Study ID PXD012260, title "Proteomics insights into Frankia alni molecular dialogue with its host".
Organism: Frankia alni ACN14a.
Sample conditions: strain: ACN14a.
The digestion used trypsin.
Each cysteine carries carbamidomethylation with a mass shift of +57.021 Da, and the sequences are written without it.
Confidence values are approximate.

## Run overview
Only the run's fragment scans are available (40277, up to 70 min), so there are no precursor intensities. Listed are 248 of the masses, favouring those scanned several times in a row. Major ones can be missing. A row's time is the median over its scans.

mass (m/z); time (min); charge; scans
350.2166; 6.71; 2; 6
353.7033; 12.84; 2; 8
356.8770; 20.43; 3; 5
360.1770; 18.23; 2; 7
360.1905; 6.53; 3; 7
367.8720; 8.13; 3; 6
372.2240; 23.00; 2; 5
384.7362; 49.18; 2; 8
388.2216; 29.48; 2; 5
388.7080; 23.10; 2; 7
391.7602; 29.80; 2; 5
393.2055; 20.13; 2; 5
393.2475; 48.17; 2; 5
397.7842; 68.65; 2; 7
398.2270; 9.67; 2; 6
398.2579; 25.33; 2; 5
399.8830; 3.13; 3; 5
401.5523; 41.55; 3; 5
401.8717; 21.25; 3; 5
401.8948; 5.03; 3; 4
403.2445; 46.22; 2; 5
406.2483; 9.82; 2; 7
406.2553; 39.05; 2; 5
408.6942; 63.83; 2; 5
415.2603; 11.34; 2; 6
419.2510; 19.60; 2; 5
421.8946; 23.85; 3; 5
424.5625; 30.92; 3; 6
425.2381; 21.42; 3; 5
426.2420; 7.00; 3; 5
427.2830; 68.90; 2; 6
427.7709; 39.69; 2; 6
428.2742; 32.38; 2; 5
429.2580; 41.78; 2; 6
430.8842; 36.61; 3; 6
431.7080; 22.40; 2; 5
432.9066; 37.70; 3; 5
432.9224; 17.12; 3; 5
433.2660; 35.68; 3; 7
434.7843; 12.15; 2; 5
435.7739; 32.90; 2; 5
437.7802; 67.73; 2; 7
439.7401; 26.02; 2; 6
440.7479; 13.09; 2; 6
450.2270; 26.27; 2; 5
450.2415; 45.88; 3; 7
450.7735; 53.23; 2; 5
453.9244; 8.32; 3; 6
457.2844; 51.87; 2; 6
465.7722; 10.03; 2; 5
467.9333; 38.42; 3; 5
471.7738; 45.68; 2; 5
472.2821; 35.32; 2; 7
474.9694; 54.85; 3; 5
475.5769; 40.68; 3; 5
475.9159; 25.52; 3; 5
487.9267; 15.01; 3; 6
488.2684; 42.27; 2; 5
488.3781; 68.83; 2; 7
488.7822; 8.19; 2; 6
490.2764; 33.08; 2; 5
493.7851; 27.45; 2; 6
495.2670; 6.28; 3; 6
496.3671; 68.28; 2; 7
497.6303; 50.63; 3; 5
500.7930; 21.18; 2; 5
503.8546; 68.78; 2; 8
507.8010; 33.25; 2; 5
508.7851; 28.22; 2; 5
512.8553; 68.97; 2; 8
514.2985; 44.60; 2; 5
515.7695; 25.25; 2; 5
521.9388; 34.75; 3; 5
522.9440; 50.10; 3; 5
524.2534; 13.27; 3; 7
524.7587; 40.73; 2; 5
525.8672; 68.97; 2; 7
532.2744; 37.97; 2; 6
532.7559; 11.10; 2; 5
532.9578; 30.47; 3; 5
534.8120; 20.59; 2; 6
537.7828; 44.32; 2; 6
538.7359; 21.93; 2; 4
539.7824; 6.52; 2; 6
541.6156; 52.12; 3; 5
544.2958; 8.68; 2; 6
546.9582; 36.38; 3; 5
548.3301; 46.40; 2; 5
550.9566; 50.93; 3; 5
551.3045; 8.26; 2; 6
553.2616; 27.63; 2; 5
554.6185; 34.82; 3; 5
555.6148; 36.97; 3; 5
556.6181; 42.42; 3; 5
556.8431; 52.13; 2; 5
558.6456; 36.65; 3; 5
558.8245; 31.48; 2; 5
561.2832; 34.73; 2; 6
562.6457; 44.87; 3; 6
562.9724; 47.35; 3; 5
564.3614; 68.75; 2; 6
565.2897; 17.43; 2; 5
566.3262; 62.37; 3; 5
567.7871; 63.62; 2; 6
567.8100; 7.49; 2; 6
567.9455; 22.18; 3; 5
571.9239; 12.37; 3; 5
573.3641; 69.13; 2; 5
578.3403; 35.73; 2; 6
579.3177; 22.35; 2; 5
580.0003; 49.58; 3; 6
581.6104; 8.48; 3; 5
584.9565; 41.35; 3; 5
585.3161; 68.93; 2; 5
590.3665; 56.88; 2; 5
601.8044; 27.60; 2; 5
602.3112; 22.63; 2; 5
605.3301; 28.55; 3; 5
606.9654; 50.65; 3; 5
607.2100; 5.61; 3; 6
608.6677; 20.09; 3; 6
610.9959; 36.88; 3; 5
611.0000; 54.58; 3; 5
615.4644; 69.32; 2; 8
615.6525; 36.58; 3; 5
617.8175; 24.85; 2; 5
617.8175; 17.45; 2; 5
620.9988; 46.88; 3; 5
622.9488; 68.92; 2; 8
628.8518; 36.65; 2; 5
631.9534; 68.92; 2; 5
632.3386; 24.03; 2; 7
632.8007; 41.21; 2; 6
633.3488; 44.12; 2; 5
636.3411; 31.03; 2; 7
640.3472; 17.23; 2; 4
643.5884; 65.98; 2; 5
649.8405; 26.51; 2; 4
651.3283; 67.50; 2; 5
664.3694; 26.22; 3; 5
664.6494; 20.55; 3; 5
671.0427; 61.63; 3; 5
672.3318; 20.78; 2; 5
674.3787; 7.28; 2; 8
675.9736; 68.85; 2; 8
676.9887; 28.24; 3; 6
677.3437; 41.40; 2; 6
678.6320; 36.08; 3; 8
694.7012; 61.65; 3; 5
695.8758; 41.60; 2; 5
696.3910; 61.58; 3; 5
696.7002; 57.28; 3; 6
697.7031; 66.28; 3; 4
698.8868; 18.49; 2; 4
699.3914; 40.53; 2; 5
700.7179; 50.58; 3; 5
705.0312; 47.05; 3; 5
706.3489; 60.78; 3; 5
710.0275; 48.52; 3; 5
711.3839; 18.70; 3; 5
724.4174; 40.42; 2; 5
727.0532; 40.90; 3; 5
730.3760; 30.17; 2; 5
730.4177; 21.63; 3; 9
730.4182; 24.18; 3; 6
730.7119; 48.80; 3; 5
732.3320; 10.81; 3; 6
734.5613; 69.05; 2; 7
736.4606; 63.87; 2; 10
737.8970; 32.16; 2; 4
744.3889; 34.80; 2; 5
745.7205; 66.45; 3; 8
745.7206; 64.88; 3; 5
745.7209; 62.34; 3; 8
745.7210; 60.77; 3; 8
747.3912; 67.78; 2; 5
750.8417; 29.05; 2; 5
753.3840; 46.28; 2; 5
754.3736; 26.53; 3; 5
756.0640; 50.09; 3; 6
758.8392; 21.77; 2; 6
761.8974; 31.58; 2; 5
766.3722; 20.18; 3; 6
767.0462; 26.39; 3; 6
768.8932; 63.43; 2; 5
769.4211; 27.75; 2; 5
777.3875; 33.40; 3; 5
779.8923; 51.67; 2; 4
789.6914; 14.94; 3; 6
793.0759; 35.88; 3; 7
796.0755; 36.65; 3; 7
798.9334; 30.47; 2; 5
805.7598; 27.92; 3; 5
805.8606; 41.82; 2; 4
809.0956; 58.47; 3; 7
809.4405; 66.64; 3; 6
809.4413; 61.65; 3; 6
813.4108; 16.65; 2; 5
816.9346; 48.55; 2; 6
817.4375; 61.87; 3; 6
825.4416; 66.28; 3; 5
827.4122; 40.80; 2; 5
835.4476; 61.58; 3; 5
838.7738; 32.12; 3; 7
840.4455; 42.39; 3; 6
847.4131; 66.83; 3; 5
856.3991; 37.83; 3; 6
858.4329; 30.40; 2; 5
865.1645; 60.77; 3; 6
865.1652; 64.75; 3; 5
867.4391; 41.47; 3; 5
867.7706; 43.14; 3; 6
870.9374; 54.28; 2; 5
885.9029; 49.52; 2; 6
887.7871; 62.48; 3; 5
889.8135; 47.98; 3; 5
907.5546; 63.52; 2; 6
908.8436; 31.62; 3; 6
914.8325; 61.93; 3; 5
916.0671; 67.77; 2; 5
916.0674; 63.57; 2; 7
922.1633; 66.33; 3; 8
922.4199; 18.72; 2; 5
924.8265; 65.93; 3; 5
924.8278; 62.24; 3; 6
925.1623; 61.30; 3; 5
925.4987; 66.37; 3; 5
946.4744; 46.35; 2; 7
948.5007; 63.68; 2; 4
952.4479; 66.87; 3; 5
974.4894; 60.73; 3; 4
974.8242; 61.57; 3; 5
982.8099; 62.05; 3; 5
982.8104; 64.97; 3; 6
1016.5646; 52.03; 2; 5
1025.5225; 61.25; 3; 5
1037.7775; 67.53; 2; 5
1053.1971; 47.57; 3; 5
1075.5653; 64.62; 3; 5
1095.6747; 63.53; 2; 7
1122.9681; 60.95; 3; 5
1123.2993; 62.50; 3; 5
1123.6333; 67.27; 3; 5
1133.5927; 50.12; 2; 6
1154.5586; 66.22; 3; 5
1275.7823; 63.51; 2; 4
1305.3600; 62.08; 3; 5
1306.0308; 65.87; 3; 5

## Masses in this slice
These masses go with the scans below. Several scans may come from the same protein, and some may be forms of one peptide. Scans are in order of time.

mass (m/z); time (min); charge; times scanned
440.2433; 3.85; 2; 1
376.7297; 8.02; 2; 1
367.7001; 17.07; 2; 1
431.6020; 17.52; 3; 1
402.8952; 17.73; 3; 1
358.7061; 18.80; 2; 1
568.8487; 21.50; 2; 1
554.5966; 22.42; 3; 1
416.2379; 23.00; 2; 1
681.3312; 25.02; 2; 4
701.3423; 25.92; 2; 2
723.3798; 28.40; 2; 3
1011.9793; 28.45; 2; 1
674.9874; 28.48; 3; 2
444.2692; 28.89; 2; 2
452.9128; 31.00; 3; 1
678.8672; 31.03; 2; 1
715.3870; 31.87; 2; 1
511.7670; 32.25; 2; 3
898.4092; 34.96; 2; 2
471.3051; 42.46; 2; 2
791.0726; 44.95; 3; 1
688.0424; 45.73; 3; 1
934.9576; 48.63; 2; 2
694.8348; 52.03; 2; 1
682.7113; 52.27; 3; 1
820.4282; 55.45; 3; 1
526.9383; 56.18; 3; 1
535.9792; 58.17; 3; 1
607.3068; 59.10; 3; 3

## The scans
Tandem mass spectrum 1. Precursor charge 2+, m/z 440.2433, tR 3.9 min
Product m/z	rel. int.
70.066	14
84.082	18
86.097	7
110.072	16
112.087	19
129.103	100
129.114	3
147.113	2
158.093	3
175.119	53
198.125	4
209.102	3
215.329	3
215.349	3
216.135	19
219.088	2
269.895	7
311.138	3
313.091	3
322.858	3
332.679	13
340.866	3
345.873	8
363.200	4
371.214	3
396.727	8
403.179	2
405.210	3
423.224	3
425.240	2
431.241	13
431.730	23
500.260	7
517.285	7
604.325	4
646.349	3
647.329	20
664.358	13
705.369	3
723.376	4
Candidate peptides:
1. SKFEGRR, 95%
Peak assignments:
175.119  y1 +R
517.285  y4 +EGR
664.358  y5 +F
332.679  y5^2
396.727  y6^2 +K
216.135  b2 +SK
363.200  b3 +F
705.369  b6 +EGR
158.093  y1-NH3
371.214  y3-NH3
500.260  y4-NH3
646.349  y5-H2O
647.329  y5-NH3
198.125  b2-H2O
431.241  p-H2O^2
431.730  p-NH3^2
84.082  imm. K-NH3
112.087  imm. R-NH3
129.114  imm. R

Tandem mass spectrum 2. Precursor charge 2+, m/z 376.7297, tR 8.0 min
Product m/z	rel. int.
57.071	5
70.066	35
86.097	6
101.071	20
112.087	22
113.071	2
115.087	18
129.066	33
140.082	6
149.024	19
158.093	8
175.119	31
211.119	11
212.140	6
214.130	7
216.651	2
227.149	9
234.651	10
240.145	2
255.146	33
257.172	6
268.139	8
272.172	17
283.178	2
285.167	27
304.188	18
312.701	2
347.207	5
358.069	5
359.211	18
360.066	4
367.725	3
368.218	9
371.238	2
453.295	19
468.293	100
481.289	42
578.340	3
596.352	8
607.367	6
Candidate peptides: no confident match

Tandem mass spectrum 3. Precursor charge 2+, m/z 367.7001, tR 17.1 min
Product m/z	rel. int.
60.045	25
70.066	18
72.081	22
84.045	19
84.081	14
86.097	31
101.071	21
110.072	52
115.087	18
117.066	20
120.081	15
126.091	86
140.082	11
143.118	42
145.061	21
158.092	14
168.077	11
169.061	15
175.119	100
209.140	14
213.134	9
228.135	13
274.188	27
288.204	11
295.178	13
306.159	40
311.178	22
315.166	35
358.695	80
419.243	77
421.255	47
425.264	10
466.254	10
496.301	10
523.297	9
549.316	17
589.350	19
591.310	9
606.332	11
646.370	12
Candidate peptides:
1. QGGAFVR, 99%
Peak assignments:
175.119  y1 +R
274.188  y2 +V
421.255  y3 +F
549.316  y5 +GA
606.332  y6 +G
168.077  b2-H2O
169.061  b2-NH3
101.071  a1
158.092  a2
358.695  p-H2O^2
72.081  imm. V
84.045  imm. Q-NH3
120.081  imm. F

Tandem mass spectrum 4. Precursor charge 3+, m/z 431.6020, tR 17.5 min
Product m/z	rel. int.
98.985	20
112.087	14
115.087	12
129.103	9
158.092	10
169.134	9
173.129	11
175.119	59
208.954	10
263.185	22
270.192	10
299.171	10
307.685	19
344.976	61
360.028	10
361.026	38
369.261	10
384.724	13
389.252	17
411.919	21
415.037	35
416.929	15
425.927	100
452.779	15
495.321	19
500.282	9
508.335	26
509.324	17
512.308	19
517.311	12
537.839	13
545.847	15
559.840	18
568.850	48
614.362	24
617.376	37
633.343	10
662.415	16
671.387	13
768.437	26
Candidate peptides:
1. RLVRPGPQITR, 99%
Peak assignments:
175.119  y1 +R
389.252  y3 +IT
517.311  y4 +Q
614.362  y5 +P
307.685  y5^2
671.387  y6 +G
768.437  y7 +P
384.724  y7^2
512.308  y9^2 +VR
568.850  y10^2 +L
270.192  b2 +RL
369.261  b3 +V
263.185  b4^2 +R
452.779  b8^2
509.324  b9^2 +I
559.840  b10^2 +T
158.092  y1-NH3
500.282  y4-NH3
299.171  y5-NH3^2
508.335  b4-NH3
662.415  b6-NH3
425.927  p-NH3^3
112.087  imm. R-NH3

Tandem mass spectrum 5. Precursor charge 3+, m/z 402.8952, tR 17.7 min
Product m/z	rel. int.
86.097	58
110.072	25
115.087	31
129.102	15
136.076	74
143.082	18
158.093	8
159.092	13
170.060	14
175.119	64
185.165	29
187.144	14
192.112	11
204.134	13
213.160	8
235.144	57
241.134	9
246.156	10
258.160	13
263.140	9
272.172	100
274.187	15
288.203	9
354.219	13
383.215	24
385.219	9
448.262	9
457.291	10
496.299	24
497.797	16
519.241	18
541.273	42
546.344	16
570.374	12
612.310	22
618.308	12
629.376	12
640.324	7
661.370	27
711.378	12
Candidate peptides:
1. RPSAEAVLHAR, 99%
Peak assignments:
175.119  y1 +R
246.156  y2 +A
383.215  y3 +H
192.112  y3^2
496.299  y4 +L
541.273  b5
612.310  b6 +A
711.378  b7 +V
158.093  y1-NH3
86.097  imm. L/I
110.072  imm. H

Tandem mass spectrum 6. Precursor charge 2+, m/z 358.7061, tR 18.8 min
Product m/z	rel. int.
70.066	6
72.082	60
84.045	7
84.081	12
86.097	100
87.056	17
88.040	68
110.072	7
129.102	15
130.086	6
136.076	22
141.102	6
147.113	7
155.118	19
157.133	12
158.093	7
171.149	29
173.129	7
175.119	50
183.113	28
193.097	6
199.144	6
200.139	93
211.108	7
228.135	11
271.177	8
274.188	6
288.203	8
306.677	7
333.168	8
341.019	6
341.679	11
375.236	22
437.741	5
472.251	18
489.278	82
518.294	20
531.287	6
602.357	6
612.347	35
Candidate peptides: unidentified

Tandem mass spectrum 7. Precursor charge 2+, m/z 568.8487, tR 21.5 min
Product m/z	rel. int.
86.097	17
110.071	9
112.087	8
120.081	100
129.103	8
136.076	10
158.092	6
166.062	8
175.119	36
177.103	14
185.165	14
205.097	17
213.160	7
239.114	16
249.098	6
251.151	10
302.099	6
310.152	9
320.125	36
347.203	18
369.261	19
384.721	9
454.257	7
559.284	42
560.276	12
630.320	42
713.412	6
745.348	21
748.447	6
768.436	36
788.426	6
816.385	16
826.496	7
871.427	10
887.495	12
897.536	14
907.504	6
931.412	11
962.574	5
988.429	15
Against scan 4, the neutral mass is about 156.10 Da lighter. The peaks in common include scan 4's y1, y7 and y7^2. Shifted by that mass: that scan's b3 to 213.160 (b2 here).
Candidate peptides:
1. LVRPGPQITR, 90%
Peak assignments:
175.119  y1 +R
768.436  y7
384.721  y7^2
213.160  b2 +LV
369.261  b3 +R
748.447  b7
962.574  b9 +IT
158.092  y1-NH3
907.504  y8-NH3
454.257  y8-NH3^2
185.165  a2
86.097  imm. L/I
112.087  imm. R-NH3
Probable second peptide in the scan: FGDADAPDTAR, charge 2, m/z 568.25; its peaks: b2 205.097, b3 320.125, y3 347.203, y5 559.284, y6 630.320, y7 745.348, y8 816.385, y9 931.412, y10 988.429

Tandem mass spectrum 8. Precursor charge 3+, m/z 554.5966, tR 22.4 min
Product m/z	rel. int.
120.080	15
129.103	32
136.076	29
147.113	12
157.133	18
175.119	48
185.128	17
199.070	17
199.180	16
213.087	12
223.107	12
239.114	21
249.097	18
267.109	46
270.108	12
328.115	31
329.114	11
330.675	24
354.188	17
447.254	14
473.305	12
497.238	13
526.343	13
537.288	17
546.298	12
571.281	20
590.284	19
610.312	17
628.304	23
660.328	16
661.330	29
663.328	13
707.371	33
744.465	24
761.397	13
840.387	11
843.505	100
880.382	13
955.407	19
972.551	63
Candidate peptides:
1. DRTPTGPDDPYAASAK, 90%
Peak assignments:
147.113  y1 +K
447.254  y5
610.312  y6 +Y
707.371  y7 +P
354.188  y7^2
571.281  b5
628.304  b6 +G
840.387  b8 +PD
955.407  b9 +D
129.103  y1-H2O
270.108  GPD internal
328.115  PDD internal
136.076  imm. Y

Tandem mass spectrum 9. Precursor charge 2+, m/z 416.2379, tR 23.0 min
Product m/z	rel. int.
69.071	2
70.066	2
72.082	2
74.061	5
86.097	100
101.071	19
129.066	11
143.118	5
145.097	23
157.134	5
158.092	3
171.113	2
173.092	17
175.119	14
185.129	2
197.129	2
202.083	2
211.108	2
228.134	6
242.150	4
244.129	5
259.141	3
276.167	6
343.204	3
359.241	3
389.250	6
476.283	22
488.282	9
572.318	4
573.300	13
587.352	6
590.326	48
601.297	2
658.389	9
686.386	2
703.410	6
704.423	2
Candidate peptides:
1. GAINSLTR, 99%
Peak assignments:
175.119  y1 +R
276.167  y2 +T
389.250  y3 +L
476.283  y4 +S
590.326  y5 +N
703.410  y6 +I
129.066  b2 +GA
242.150  b3 +I
158.092  y1-NH3
259.141  y2-NH3
572.318  y5-H2O
573.300  y5-NH3
686.386  y6-NH3
343.204  y6-H2O^2
101.071  a2
157.134  AI-CO internal
185.129  AI internal
202.083  NS internal
228.134  IN internal
74.061  imm. T
86.097  imm. L/I

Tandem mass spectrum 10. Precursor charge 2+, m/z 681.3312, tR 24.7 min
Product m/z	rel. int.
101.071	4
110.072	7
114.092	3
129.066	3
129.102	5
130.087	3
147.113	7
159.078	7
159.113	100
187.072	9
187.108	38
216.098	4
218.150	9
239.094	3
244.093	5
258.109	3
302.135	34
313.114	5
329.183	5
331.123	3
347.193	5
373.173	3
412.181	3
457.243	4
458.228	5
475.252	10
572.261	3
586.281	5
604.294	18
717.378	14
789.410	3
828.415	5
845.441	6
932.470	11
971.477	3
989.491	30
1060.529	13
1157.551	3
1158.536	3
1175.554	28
Candidate peptides:
1. SVDAGSQIEQEAK, 99%
Peak assignments:
147.113  y1 +K
218.150  y2 +A
347.193  y3 +E
475.252  y4 +Q
604.294  y5 +E
717.378  y6 +I
845.441  y7 +Q
932.470  y8 +S
989.491  y9 +G
1060.529  y10 +A
1175.554  y11 +D
187.108  b2 +SV
302.135  b3 +D
373.173  b4 +A
129.102  y1-H2O
130.087  y1-NH3
329.183  y3-H2O
457.243  y4-H2O
458.228  y4-NH3
586.281  y5-H2O
828.415  y7-NH3
971.477  y9-H2O
1157.551  y11-H2O
1158.536  y11-NH3
412.181  b5-H2O
159.113  a2
129.066  AG internal
159.078  DA-CO internal
187.072  DA internal
216.098  SQ internal
244.093  DAG internal
258.109  EQ internal
331.123  DAGS internal
101.071  imm. Q

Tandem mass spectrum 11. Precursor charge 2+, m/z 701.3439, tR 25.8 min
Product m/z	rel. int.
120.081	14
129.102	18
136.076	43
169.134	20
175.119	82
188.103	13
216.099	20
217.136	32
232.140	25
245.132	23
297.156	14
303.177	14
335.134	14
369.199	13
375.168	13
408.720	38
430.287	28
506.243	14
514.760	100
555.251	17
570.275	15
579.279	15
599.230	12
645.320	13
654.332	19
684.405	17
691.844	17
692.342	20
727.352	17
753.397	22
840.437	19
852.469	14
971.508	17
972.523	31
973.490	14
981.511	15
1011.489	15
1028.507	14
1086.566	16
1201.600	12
Candidate peptides:
1. LMEPDEAADVRR, 75%
Peak assignments:
175.119  y1 +R
430.287  y3 +VR
408.720  y7^2
1028.507  y9 +PD
514.760  y9^2
579.279  y10^2 +E
245.132  b2 +LM
1011.489  y9-NH3
506.243  y9-NH3^2
570.275  y10-H2O^2
217.136  a2
692.342  p-H2O^2
599.230  PDEAAD internal

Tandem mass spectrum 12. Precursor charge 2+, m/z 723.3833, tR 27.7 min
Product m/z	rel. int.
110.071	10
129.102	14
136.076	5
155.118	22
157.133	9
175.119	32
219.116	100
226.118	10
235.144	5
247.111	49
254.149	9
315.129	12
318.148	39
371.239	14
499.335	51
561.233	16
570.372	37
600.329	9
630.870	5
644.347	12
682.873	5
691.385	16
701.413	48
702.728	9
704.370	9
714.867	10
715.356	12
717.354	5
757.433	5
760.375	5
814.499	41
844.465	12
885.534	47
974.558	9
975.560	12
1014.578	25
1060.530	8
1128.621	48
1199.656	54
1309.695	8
Candidate peptides:
1. M(ox)VANEALMAPVRK, 99%
Peak assignments:
499.335  y4
570.372  y5 +A
701.413  y6 +M
814.499  y7 +L
885.534  y8 +A
1014.578  y9 +E
1128.621  y10 +N
1199.656  y11 +A
600.329  y11^2
247.111  b2 +M(ox)V
318.148  b3 +A
561.233  b5 +NE
129.102  y1-H2O
254.149  b3-CH4SO
219.116  a2
691.385  p-CH4SO^2
714.867  p-NH3^2
315.129  ANE internal

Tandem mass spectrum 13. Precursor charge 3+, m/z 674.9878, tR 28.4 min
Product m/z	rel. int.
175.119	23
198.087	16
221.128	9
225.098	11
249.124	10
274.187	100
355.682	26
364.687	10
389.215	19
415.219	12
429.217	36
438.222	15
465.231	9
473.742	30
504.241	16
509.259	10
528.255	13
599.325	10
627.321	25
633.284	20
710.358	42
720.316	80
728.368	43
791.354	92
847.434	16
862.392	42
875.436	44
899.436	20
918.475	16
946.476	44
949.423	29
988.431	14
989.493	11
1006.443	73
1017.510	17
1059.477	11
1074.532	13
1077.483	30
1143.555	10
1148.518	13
Candidate peptides:
1. ARGENVTFAAGSAASEDDVR, 99%
Peak assignments:
175.119  y1 +R
274.187  y2 +V
389.215  y3 +D
504.241  y4 +D
633.284  y5 +E
720.316  y6 +S
791.354  y7 +A
862.392  y8 +A
949.423  y9 +S
1006.443  y10 +G
1077.483  y11 +A
1148.518  y12 +A
528.255  b5
627.321  b6 +V
728.368  b7 +T
364.687  b7^2
875.436  b8 +F
438.222  b8^2
946.476  b9 +A
473.742  b9^2
1017.510  b10 +A
509.259  b10^2
1074.532  b11 +G
988.431  y10-H2O
1059.477  y11-H2O
710.358  b7-H2O
355.682  b7-H2O^2
429.217  b8-H2O^2
465.231  b9-NH3^2
1143.555  b12-H2O
599.325  a6
918.475  a9
221.128  TF-CO internal
249.124  TF internal

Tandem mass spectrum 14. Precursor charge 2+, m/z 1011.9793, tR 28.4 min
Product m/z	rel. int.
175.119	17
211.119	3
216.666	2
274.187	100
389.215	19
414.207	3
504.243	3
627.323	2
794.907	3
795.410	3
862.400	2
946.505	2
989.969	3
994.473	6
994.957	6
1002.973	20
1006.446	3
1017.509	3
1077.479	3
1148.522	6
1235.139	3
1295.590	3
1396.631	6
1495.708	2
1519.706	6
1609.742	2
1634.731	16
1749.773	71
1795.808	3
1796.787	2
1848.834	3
Same neutral mass as scan 13, in a different charge state and at about the same time. Recurring here: that scan's y1, y2, y3, y4, y8, y10, y11 and y12.
Candidate peptides:
1. ARGENVTFAAGSAASEDDVR, 99%
Peak assignments:
175.119  y1 +R
274.187  y2 +V
389.215  y3 +D
504.243  y4 +D
862.400  y8
1006.446  y10 +GS
1077.479  y11 +A
1148.522  y12 +A
1295.590  y13 +F
1396.631  y14 +T
1495.708  y15 +V
1609.742  y16 +N
1795.808  y18 +GE
414.207  b4
627.323  b6 +NV
1017.509  b10
1519.706  b16
1634.731  b17 +D
1749.773  b18 +D
1848.834  b19 +V
211.119  b2-NH3
1002.973  p-H2O^2

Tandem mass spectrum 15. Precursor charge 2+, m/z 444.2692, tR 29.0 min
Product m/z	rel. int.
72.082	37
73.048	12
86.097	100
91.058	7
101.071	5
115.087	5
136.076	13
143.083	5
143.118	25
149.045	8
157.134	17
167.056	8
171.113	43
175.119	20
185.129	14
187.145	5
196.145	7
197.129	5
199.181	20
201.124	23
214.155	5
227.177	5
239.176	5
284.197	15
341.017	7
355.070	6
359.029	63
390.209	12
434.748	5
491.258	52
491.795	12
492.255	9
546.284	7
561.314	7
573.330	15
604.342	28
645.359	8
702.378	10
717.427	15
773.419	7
Candidate peptides:
1. VALITGGTR, 99%
Peak assignments:
175.119  y1 +R
390.209  y4 +GGT
491.258  y5 +T
604.342  y6 +I
717.427  y7 +L
171.113  b2 +VA
284.197  b3 +L
143.118  a2
157.134  AL-CO internal
185.129  AL internal
199.181  LI-CO internal
227.177  LI internal
72.082  imm. V
86.097  imm. L/I

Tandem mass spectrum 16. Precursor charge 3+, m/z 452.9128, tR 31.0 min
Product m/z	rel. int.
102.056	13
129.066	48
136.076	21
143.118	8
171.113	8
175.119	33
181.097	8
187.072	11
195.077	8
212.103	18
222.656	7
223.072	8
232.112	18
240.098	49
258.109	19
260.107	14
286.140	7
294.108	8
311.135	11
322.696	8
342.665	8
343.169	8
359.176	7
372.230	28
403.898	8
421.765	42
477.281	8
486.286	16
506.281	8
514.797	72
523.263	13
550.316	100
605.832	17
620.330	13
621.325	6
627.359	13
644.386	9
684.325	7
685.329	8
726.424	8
Candidate peptides:
1. EQAGEVVAELRR, 99%
Peak assignments:
175.119  y1 +R
222.656  y3^2 +LR
644.386  y5 +AE
322.696  y5^2
372.230  y6^2 +V
421.765  y7^2 +V
486.286  y8^2 +E
514.797  y9^2 +G
550.316  y10^2 +A
258.109  b2 +EQ
627.359  y5-NH3
726.424  y6-NH3
477.281  y8-H2O^2
506.281  y9-NH3^2
605.832  y11-NH3^2
240.098  b2-H2O
311.135  b3-H2O
102.056  a1
129.066  AG internal
143.118  VA-CO internal
171.113  VA internal
187.072  GE internal
286.140  GEV internal

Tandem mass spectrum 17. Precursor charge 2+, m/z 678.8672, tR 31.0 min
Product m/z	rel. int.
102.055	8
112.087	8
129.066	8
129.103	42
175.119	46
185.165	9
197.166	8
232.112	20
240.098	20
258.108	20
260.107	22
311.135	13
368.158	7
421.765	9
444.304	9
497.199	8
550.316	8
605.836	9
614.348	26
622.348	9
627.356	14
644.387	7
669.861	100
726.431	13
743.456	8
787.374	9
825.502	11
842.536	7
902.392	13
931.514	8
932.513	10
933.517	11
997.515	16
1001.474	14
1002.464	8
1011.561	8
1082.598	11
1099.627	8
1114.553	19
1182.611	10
Same neutral mass as scan 16, at another charge and at about the same time. Shared peaks include that scan's b2, y1, y5, y7^2 and y10^2.
Candidate peptides:
1. EQAGEVVAELRR, 99%
Peak assignments:
175.119  y1 +R
444.304  y3 +LR
644.387  y5 +AE
743.456  y6 +V
421.765  y7^2 +V
1099.627  y10 +AGE
550.316  y10^2
614.348  y11^2 +Q
258.108  b2 +EQ
1182.611  b11
627.356  y5-NH3
726.431  y6-NH3
825.502  y7-NH3
1011.561  y9-NH3
1082.598  y10-NH3
605.836  y11-NH3^2
240.098  b2-H2O
311.135  b3-H2O
368.158  b4-H2O
497.199  b5-H2O
102.055  a1
669.861  p-H2O^2
129.066  AG internal
112.087  imm. R-NH3

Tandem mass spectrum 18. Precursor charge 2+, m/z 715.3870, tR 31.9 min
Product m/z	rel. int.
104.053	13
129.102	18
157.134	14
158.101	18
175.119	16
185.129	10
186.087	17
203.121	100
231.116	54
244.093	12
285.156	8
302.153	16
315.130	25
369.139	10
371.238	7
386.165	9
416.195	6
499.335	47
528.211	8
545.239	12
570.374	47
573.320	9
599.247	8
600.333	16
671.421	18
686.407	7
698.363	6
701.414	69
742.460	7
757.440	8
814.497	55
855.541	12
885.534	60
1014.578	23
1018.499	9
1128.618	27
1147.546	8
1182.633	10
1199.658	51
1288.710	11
Relative to scan 12, this peptide measures about 15.99 Da lighter. Recurring here: that scan's y5, y6, y7, y8, y9, y10, y11 and y11^2. Moved by the same mass: scan 12's b2 to 231.116, b3 to 302.153, b5 to 545.239.
Candidate peptides:
1. MVANEALMAPVRK, 99%
Peak assignments:
499.335  y4
570.374  y5 +A
701.414  y6 +M
814.497  y7 +L
885.534  y8 +A
1014.578  y9 +E
1128.618  y10 +N
1199.658  y11 +A
600.333  y11^2
231.116  b2 +MV
302.153  b3 +A
416.195  b4 +N
545.239  b5 +E
129.102  y1-H2O
1182.633  y11-NH3
528.211  b5-NH3
599.247  b6-NH3
203.121  a2
157.134  AL-CO internal
185.129  AL internal
244.093  NE internal
315.130  ANE internal
386.165  ANEA internal
104.053  imm. M
Probable second peptide in the scan: AGGVEGGMTTGEPLR, charge 2, m/z 716.35; its peaks: y1 175.119, b3 186.087, b4 285.156, y10 1018.499, y11 1147.546

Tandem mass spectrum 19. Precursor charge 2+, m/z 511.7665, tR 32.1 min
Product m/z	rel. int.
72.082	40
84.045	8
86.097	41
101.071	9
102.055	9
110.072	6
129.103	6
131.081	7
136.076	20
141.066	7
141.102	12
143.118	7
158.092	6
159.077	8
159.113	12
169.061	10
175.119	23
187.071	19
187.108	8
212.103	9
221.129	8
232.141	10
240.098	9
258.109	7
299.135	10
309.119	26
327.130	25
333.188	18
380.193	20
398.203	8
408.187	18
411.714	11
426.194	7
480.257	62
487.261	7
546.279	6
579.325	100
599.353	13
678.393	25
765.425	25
Candidate peptides:
1. EGASVVFTGR, 99%
Peak assignments:
175.119  y1 +R
232.141  y2 +G
333.188  y3 +T
480.257  y4 +F
579.325  y5 +V
678.393  y6 +V
765.425  y7 +S
187.071  b2 +EG
258.109  b3 +A
158.092  y1-NH3
169.061  b2-H2O
240.098  b3-H2O
327.130  b4-H2O
102.055  a1
159.077  a2
159.113  SV-CO internal
187.108  SV internal
72.082  imm. V
84.045  imm. E-H2O

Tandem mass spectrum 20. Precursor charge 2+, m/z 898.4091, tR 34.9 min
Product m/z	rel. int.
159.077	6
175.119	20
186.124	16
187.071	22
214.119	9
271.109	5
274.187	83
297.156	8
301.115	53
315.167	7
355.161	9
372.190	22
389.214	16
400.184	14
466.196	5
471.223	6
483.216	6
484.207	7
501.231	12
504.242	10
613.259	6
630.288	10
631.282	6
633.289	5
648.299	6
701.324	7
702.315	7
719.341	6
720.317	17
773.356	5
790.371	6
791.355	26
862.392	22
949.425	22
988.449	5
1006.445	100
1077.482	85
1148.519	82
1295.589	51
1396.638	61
Compared with scan 13, this peptide measures about 227.14 Da lighter. The peaks in common include scan 13's y5, y6, y7, y8, y9, y10, y11 and y12. Shifted by that mass: that scan's b5 to 301.115 (b3 here), b6 to 400.184 (b4 here), b7 to 501.231 (b5 here), b8 to 648.299 (b6 here), b9 to 719.341 (b7 here).
Candidate peptides:
1. GENVTFAAGSAASEDDVR, 99%
Peak assignments:
175.119  y1 +R
274.187  y2 +V
389.214  y3 +D
504.242  y4 +D
633.289  y5 +E
720.317  y6 +S
791.355  y7 +A
862.392  y8 +A
949.425  y9 +S
1006.445  y10 +G
1077.482  y11 +A
1148.519  y12 +A
1295.589  y13 +F
1396.638  y14 +T
187.071  b2 +GE
301.115  b3 +N
400.184  b4 +V
501.231  b5 +T
648.299  b6 +F
719.341  b7 +A
790.371  b8 +A
372.190  y3-NH3
483.216  b5-H2O
484.207  b5-NH3
630.288  b6-H2O
701.324  b7-H2O
702.315  b7-NH3
159.077  a2
186.124  NV-CO internal
214.119  NV internal
297.156  NVT-H2O internal
315.167  NVT internal

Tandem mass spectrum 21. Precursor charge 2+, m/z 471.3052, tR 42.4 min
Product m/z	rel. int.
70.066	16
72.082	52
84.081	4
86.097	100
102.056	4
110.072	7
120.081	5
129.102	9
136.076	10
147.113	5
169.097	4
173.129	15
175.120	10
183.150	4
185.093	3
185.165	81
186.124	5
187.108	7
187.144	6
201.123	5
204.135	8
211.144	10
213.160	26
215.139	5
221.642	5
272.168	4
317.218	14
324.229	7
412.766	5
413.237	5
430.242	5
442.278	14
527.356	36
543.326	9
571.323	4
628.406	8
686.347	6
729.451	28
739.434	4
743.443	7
Candidate peptides:
1. VLTTPLLGK, 99%
Peak assignments:
147.113  y1 +K
204.135  y2 +G
317.218  y3 +L
527.356  y5 +PL
628.406  y6 +T
729.451  y7 +T
213.160  b2 +VL
129.102  y1-H2O
186.124  y2-H2O
187.108  y2-NH3
412.766  y8-H2O^2
185.165  a2
183.150  PL-CO internal
187.144  LT-CO internal
211.144  PL internal
215.139  LT internal
324.229  PLL internal
413.237  LTTP internal
70.066  imm. P
72.082  imm. V
84.081  imm. K-NH3
86.097  imm. L/I

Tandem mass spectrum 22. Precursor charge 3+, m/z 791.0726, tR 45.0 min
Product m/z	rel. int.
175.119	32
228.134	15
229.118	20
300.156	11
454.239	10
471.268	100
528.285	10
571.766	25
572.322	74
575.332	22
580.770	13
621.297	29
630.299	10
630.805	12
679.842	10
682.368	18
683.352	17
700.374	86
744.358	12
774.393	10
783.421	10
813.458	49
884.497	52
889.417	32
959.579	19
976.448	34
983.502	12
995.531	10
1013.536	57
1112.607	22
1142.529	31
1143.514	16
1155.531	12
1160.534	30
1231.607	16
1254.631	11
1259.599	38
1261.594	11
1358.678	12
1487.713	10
Candidate peptides:
1. GAVFDRGADSPSVVEALQTPAQR, 99%
Peak assignments:
175.119  y1 +R
471.268  y4 +PAQ
572.322  y5 +T
700.374  y6 +Q
813.458  y7 +L
884.497  y8 +A
1013.536  y9 +E
1112.607  y10 +V
228.134  b3 +GAV
774.393  b8
889.417  b9 +D
976.448  b10 +S
1160.534  b12 +PS
580.770  b12^2
1259.599  b13 +V
630.299  b13^2
1358.678  b14 +V
679.842  b14^2
1487.713  b15 +E
744.358  b15^2
454.239  y4-NH3
682.368  y6-H2O
683.352  y6-NH3
995.531  y9-H2O
1142.529  b12-H2O
1143.514  b12-NH3
571.766  b12-H2O^2
621.297  b13-H2O^2
1231.607  a13
229.118  VE internal
300.156  VEA internal
630.805  b13^2 iso1

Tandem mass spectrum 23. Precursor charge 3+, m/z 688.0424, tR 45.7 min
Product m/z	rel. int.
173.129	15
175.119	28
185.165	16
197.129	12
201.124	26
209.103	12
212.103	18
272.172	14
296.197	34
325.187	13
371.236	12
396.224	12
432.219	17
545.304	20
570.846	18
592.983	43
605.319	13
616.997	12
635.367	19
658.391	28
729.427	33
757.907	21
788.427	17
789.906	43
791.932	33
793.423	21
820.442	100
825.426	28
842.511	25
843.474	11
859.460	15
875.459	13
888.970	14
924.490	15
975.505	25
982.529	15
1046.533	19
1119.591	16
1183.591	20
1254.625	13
Candidate peptides:
1. LSLVAPNIAHAEATM(ox)GVVPR, 99%
Peak assignments:
175.119  y1 +R
272.172  y2 +P
1046.533  y10
1183.591  y11 +H
1254.625  y12 +A
789.906  y15^2 +PNI
825.426  y16^2 +A
201.124  b2 +LS
982.529  y10-CH4SO
1119.591  y11-CH4SO
757.907  y15-CH4SO^2
793.423  y16-CH4SO^2
296.197  b3-H2O
173.129  a2
325.187  PNI internal
396.224  APNI internal
Probable second peptide in the scan: GAEEM(ox)LALLQER, charge 2, m/z 688.35; its peaks: y3 432.219, y4 545.304, y5 658.391, y6 729.427, y7 842.511

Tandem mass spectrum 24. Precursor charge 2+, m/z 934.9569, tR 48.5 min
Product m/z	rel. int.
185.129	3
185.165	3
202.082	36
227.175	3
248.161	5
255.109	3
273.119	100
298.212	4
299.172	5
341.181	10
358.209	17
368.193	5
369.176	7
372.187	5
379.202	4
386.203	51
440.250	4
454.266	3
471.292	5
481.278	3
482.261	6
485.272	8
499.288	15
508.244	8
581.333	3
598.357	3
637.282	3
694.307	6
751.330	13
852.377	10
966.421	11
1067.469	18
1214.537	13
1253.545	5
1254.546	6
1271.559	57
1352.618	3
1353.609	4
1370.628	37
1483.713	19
Candidate peptides:
1. SNAIIVGFTNTGGEEMTK, 99%
Peak assignments:
248.161  y2 +TK
379.202  y3 +M
508.244  y4 +E
637.282  y5 +E
694.307  y6 +G
751.330  y7 +G
852.377  y8 +T
966.421  y9 +N
1067.469  y10 +T
1214.537  y11 +F
1271.559  y12 +G
1370.628  y13 +V
1483.713  y14 +I
202.082  b2 +SN
273.119  b3 +A
386.203  b4 +I
499.288  b5 +I
598.357  b6 +V
1253.545  y12-H2O
1352.618  y13-H2O
1353.609  y13-NH3
255.109  b3-H2O
368.193  b4-H2O
369.176  b4-NH3
481.278  b5-H2O
482.261  b5-NH3
581.333  b6-NH3
358.209  a4
471.292  a5
185.129  AI internal
227.175  II internal
298.212  AII internal
299.172  NAI internal
1254.546  y12-H2O iso1

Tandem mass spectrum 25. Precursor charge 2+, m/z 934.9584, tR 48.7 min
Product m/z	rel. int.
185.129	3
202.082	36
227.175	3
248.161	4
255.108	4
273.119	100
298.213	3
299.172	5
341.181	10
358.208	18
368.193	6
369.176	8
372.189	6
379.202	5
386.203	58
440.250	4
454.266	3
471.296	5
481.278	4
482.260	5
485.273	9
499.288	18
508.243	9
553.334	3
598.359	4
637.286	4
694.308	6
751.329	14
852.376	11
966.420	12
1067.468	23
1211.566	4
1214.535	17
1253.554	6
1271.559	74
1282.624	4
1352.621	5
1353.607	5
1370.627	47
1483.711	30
The same precursor as scan 24 and at about the same time. Recurring here: that scan's y7, y8, y9, y10, y11, y12, y13 and y14.
Candidate peptides:
1. SNAIIVGFTNTGGEEMTK, 99%
Peak assignments:
248.161  y2 +TK
379.202  y3 +M
508.243  y4 +E
637.286  y5 +E
694.308  y6 +G
751.329  y7 +G
852.376  y8 +T
966.420  y9 +N
1067.468  y10 +T
1214.535  y11 +F
1271.559  y12 +G
1370.627  y13 +V
1483.711  y14 +I
202.082  b2 +SN
273.119  b3 +A
386.203  b4 +I
499.288  b5 +I
598.359  b6 +V
1253.554  y12-H2O
1352.621  y13-H2O
1353.607  y13-NH3
255.108  b3-H2O
368.193  b4-H2O
369.176  b4-NH3
481.278  b5-H2O
482.260  b5-NH3
358.208  a4
471.296  a5
185.129  AI internal
227.175  II internal
298.213  AII internal
299.172  NAI internal

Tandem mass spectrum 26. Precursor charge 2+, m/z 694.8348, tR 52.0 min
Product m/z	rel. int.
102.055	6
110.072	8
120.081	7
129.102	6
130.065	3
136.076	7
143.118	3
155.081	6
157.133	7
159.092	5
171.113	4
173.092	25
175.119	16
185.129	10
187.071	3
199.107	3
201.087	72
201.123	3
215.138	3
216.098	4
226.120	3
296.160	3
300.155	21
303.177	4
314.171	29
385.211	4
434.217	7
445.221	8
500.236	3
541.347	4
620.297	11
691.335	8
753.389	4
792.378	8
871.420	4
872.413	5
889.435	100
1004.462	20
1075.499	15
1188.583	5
Candidate peptides:
1. AELADPTAWMQR, 99%
Peak assignments:
175.119  y1 +R
303.177  y2 +Q
434.217  y3 +M
620.297  y4 +W
691.335  y5 +A
792.378  y6 +T
889.435  y7 +P
445.221  y7^2
1004.462  y8 +D
1075.499  y9 +A
1188.583  y10 +L
201.087  b2 +AE
314.171  b3 +L
385.211  b4 +A
500.236  b5 +D
871.420  y7-H2O
872.413  y7-NH3
296.160  b3-H2O
173.092  a2
157.133  LA-CO internal
171.113  PT-CO internal
185.129  LA internal
187.071  AD internal
199.107  PT internal
300.155  LAD internal
102.055  imm. E
159.092  imm. W

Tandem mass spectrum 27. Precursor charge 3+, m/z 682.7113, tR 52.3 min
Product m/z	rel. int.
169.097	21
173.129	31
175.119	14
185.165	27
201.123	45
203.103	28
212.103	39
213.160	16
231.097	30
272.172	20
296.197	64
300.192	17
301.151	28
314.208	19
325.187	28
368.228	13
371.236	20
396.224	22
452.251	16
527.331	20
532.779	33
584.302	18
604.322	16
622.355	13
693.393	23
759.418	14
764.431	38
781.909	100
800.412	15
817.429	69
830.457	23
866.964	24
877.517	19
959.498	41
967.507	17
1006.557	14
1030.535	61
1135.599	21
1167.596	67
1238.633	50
Against scan 23, this peptide measures about 15.99 Da lighter. The peaks in common include that scan's b2, y1 and y2. Shifted by that mass, divided by the ion's charge: scan 23's y10 to 1030.535, y11 to 1167.596, y12 to 1238.633, y15^2 to 781.909, y16^2 to 817.429.
Candidate peptides:
1. LSLVAPNIAHAEATMGVVPR, 99%
Peak assignments:
175.119  y1 +R
272.172  y2 +P
527.331  y5 +GVV
759.418  y7 +TM
830.457  y8 +A
959.498  y9 +E
1030.535  y10 +A
1167.596  y11 +H
584.302  y11^2
1238.633  y12 +A
781.909  y15^2 +PNI
817.429  y16^2 +A
866.964  y17^2 +V
201.123  b2 +LS
314.208  b3 +L
296.197  b3-H2O
173.129  a2
169.097  AP internal
185.165  LV-CO internal
212.103  PN internal
213.160  LV internal
300.192  SLV internal
325.187  PNI internal
396.224  APNI internal
604.322  PNIAHA internal
Probable second peptide in the scan: TEEELAAAVFGTK, charge 2, m/z 683.35; its peaks: b2 231.097, y4 452.251, y6 622.355, y7 693.393, y8 764.431, y9 877.517, y10 1006.557, y11 1135.599

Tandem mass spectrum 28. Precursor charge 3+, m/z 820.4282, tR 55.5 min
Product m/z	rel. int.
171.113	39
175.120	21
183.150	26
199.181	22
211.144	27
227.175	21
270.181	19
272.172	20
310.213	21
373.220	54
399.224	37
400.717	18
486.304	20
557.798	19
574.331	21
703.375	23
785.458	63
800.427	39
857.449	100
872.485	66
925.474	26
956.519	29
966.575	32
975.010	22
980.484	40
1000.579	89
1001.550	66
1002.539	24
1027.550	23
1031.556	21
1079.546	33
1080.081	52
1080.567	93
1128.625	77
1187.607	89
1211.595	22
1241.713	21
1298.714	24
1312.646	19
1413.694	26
Candidate peptides:
1. AVVAEAGVGGFNTVWESPTTLPTR, 90%
Peak assignments:
175.120  y1 +R
373.220  y3 +PT
486.304  y4 +L
785.458  y7 +PTT
872.485  y8 +S
1187.607  y10 +WE
171.113  b2 +AV
270.181  b3 +V
399.224  VVAE internal

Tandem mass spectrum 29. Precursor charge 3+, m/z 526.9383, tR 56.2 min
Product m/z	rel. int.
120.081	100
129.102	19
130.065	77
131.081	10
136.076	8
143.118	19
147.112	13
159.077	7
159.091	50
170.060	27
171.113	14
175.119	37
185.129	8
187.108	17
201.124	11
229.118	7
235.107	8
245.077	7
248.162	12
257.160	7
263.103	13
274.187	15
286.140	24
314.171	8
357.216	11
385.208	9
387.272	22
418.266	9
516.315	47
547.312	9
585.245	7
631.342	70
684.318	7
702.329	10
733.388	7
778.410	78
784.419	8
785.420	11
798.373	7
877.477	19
Candidate peptides:
1. VADVSTEVFDEIVR, 99%
Peak assignments:
175.119  y1 +R
274.187  y2 +V
387.272  y3 +I
516.315  y4 +E
631.342  y5 +D
778.410  y6 +F
877.477  y7 +V
171.113  b2 +VA
286.140  b3 +D
385.208  b4 +V
702.329  b7 +STE
257.160  y2-NH3
684.318  b7-H2O
143.118  a2
357.216  a4
187.108  VS internal
201.124  EV-CO internal
229.118  EV internal
235.107  FD-CO internal
245.077  DE internal
263.103  FD internal
120.081  imm. F

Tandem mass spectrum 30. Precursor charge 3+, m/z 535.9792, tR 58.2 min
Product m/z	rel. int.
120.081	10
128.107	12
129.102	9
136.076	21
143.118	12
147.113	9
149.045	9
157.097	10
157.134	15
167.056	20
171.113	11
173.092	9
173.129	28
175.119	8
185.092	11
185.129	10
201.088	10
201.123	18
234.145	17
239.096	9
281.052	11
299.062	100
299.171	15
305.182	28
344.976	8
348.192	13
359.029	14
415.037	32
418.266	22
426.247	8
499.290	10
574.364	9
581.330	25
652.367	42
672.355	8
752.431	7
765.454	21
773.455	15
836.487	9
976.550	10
Candidate peptides:
1. VTGIQLGTALAYLASK, 99%
Peak assignments:
147.113  y1 +K
234.145  y2 +S
305.182  y3 +A
418.266  y4 +L
581.330  y5 +Y
652.367  y6 +A
765.454  y7 +L
836.487  y8 +A
201.123  b2 +VT
499.290  b5 +GIQ
129.102  y1-H2O
976.550  y10-H2O
752.431  b8-H2O
173.129  a2
143.118  GI-CO internal
157.134  AL-CO internal
171.113  GI internal
173.092  TA internal
185.129  AL internal
299.171  GIQ internal
348.192  LAY internal
136.076  imm. Y

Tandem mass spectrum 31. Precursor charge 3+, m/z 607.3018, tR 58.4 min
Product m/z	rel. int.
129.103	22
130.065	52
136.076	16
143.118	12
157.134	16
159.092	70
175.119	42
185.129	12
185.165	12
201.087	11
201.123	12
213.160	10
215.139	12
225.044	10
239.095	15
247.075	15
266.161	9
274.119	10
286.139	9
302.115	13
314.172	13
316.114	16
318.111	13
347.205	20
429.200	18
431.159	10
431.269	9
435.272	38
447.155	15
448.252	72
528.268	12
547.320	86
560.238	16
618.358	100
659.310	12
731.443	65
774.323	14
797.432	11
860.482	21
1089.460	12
Candidate peptides:
1. MDAELVDWELAVTTAR, 99%
Peak assignments:
175.119  y1 +R
347.205  y3 +TA
448.252  y4 +T
547.320  y5 +V
618.358  y6 +A
731.443  y7 +L
860.482  y8 +E
247.075  b2 +MD
318.111  b3 +A
447.155  b4 +E
560.238  b5 +L
659.310  b6 +V
1089.460  b9 +DWE
157.134  LA-CO internal
185.129  LA internal
185.165  LV-CO internal
201.087  AE internal
201.123  VT internal
213.160  LV internal
274.119  DW-CO internal
302.115  DW internal
314.172  AEL internal
316.114  DAE internal
429.200  DAEL internal
431.159  DWE internal
159.092  imm. W

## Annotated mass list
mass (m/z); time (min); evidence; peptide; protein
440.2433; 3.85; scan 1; SKFEGRR; Coenzyme F420 biosynthesis-associated protein (Q0RBH7)
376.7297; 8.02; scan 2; not assigned; -
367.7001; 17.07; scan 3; QGGAFVR; Coenzyme F420 biosynthesis-associated protein (Q0RBH7)
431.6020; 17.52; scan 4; RLVRPGPQITR; Coenzyme F420 biosynthesis-associated protein (Q0RBH7)
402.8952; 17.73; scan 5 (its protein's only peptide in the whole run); RPSAEAVLHAR; mtnB (rests on one peptide)
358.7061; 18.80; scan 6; not assigned; -
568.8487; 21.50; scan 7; LVRPGPQITR; Coenzyme F420 biosynthesis-associated protein (Q0RBH7)
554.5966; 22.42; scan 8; DRTPTGPDDPYAASAK; Fibronectin type-III domain-containing protein (Q0RDF2)
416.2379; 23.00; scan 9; GAINSLTR; Oxidoreductase, short-chain dehydrogenase/reductase (Q0RIK0)
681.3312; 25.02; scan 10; SVDAGSQIEQEAK; Oxidoreductase, short-chain dehydrogenase/reductase (Q0RIK0)
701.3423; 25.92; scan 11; LMEPDEAADVRR (uncertain); Magnesium (Mg2+) transporter (Q0RCY0), if the peptide is right
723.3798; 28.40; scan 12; M(ox)VANEALMAPVRK; Oxidoreductase, short-chain dehydrogenase/reductase (Q0RIK0)
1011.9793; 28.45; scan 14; ARGENVTFAAGSAASEDDVR; Oxidoreductase, short-chain dehydrogenase/reductase (Q0RIK0)
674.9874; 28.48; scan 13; ARGENVTFAAGSAASEDDVR; Oxidoreductase, short-chain dehydrogenase/reductase (Q0RIK0)
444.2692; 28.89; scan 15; VALITGGTR; Oxidoreductase, short-chain dehydrogenase/reductase (Q0RIK0)
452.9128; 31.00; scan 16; EQAGEVVAELRR; Coenzyme F420 biosynthesis-associated protein (Q0RBH7)
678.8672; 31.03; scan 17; EQAGEVVAELRR; Coenzyme F420 biosynthesis-associated protein (Q0RBH7)
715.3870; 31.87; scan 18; MVANEALMAPVRK; Oxidoreductase, short-chain dehydrogenase/reductase (Q0RIK0)
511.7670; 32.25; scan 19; EGASVVFTGR; Oxidoreductase, short-chain dehydrogenase/reductase (Q0RIK0)
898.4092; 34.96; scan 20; GENVTFAAGSAASEDDVR; Oxidoreductase, short-chain dehydrogenase/reductase (Q0RIK0)
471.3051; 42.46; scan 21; VLTTPLLGK; Coenzyme F420 biosynthesis-associated protein (Q0RBH7)
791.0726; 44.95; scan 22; GAVFDRGADSPSVVEALQTPAQR; Coenzyme F420 biosynthesis-associated protein (Q0RBH7)
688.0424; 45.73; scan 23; LSLVAPNIAHAEATM(ox)GVVPR; Coenzyme F420 biosynthesis-associated protein (Q0RBH7)
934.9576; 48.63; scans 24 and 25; SNAIIVGFTNTGGEEMTK; Oxidoreductase, short-chain dehydrogenase/reductase (Q0RIK0)
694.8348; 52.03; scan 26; AELADPTAWMQR; Coenzyme F420 biosynthesis-associated protein (Q0RBH7)
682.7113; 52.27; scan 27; LSLVAPNIAHAEATMGVVPR; Coenzyme F420 biosynthesis-associated protein (Q0RBH7)
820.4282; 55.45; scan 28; AVVAEAGVGGFNTVWESPTTLPTR; Coenzyme F420 biosynthesis-associated protein (Q0RBH7)
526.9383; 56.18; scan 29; VADVSTEVFDEIVR; Oxidoreductase, short-chain dehydrogenase/reductase (Q0RIK0)
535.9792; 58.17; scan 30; VTGIQLGTALAYLASK; Coenzyme F420 biosynthesis-associated protein (Q0RBH7)
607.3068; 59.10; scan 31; MDAELVDWELAVTTAR; Coenzyme F420 biosynthesis-associated protein (Q0RBH7)

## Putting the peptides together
- Scans 1, 3, 4, 7, 16, 17, 21, 22, 23, 26, 27, 28, 30 and 31: 12 peptides of Coenzyme F420 biosynthesis-associated protein (FRAAL6586, Q0RBH7). These scans cover residues 1-39, 81-89, 106-121, 151-170, 228-250, 287-293 and 318-360 of its 370 residues.
- Scans 9, 10, 12, 13, 14, 15, 18, 19, 20, 24, 25 and 29: 9 peptides of Oxidoreductase, short-chain dehydrogenase/reductase (FRAAL4026, Q0RIK0). These scans cover residues 10-18, 31-73, 108-121, 169-176 and 189-219 of its 275 residues.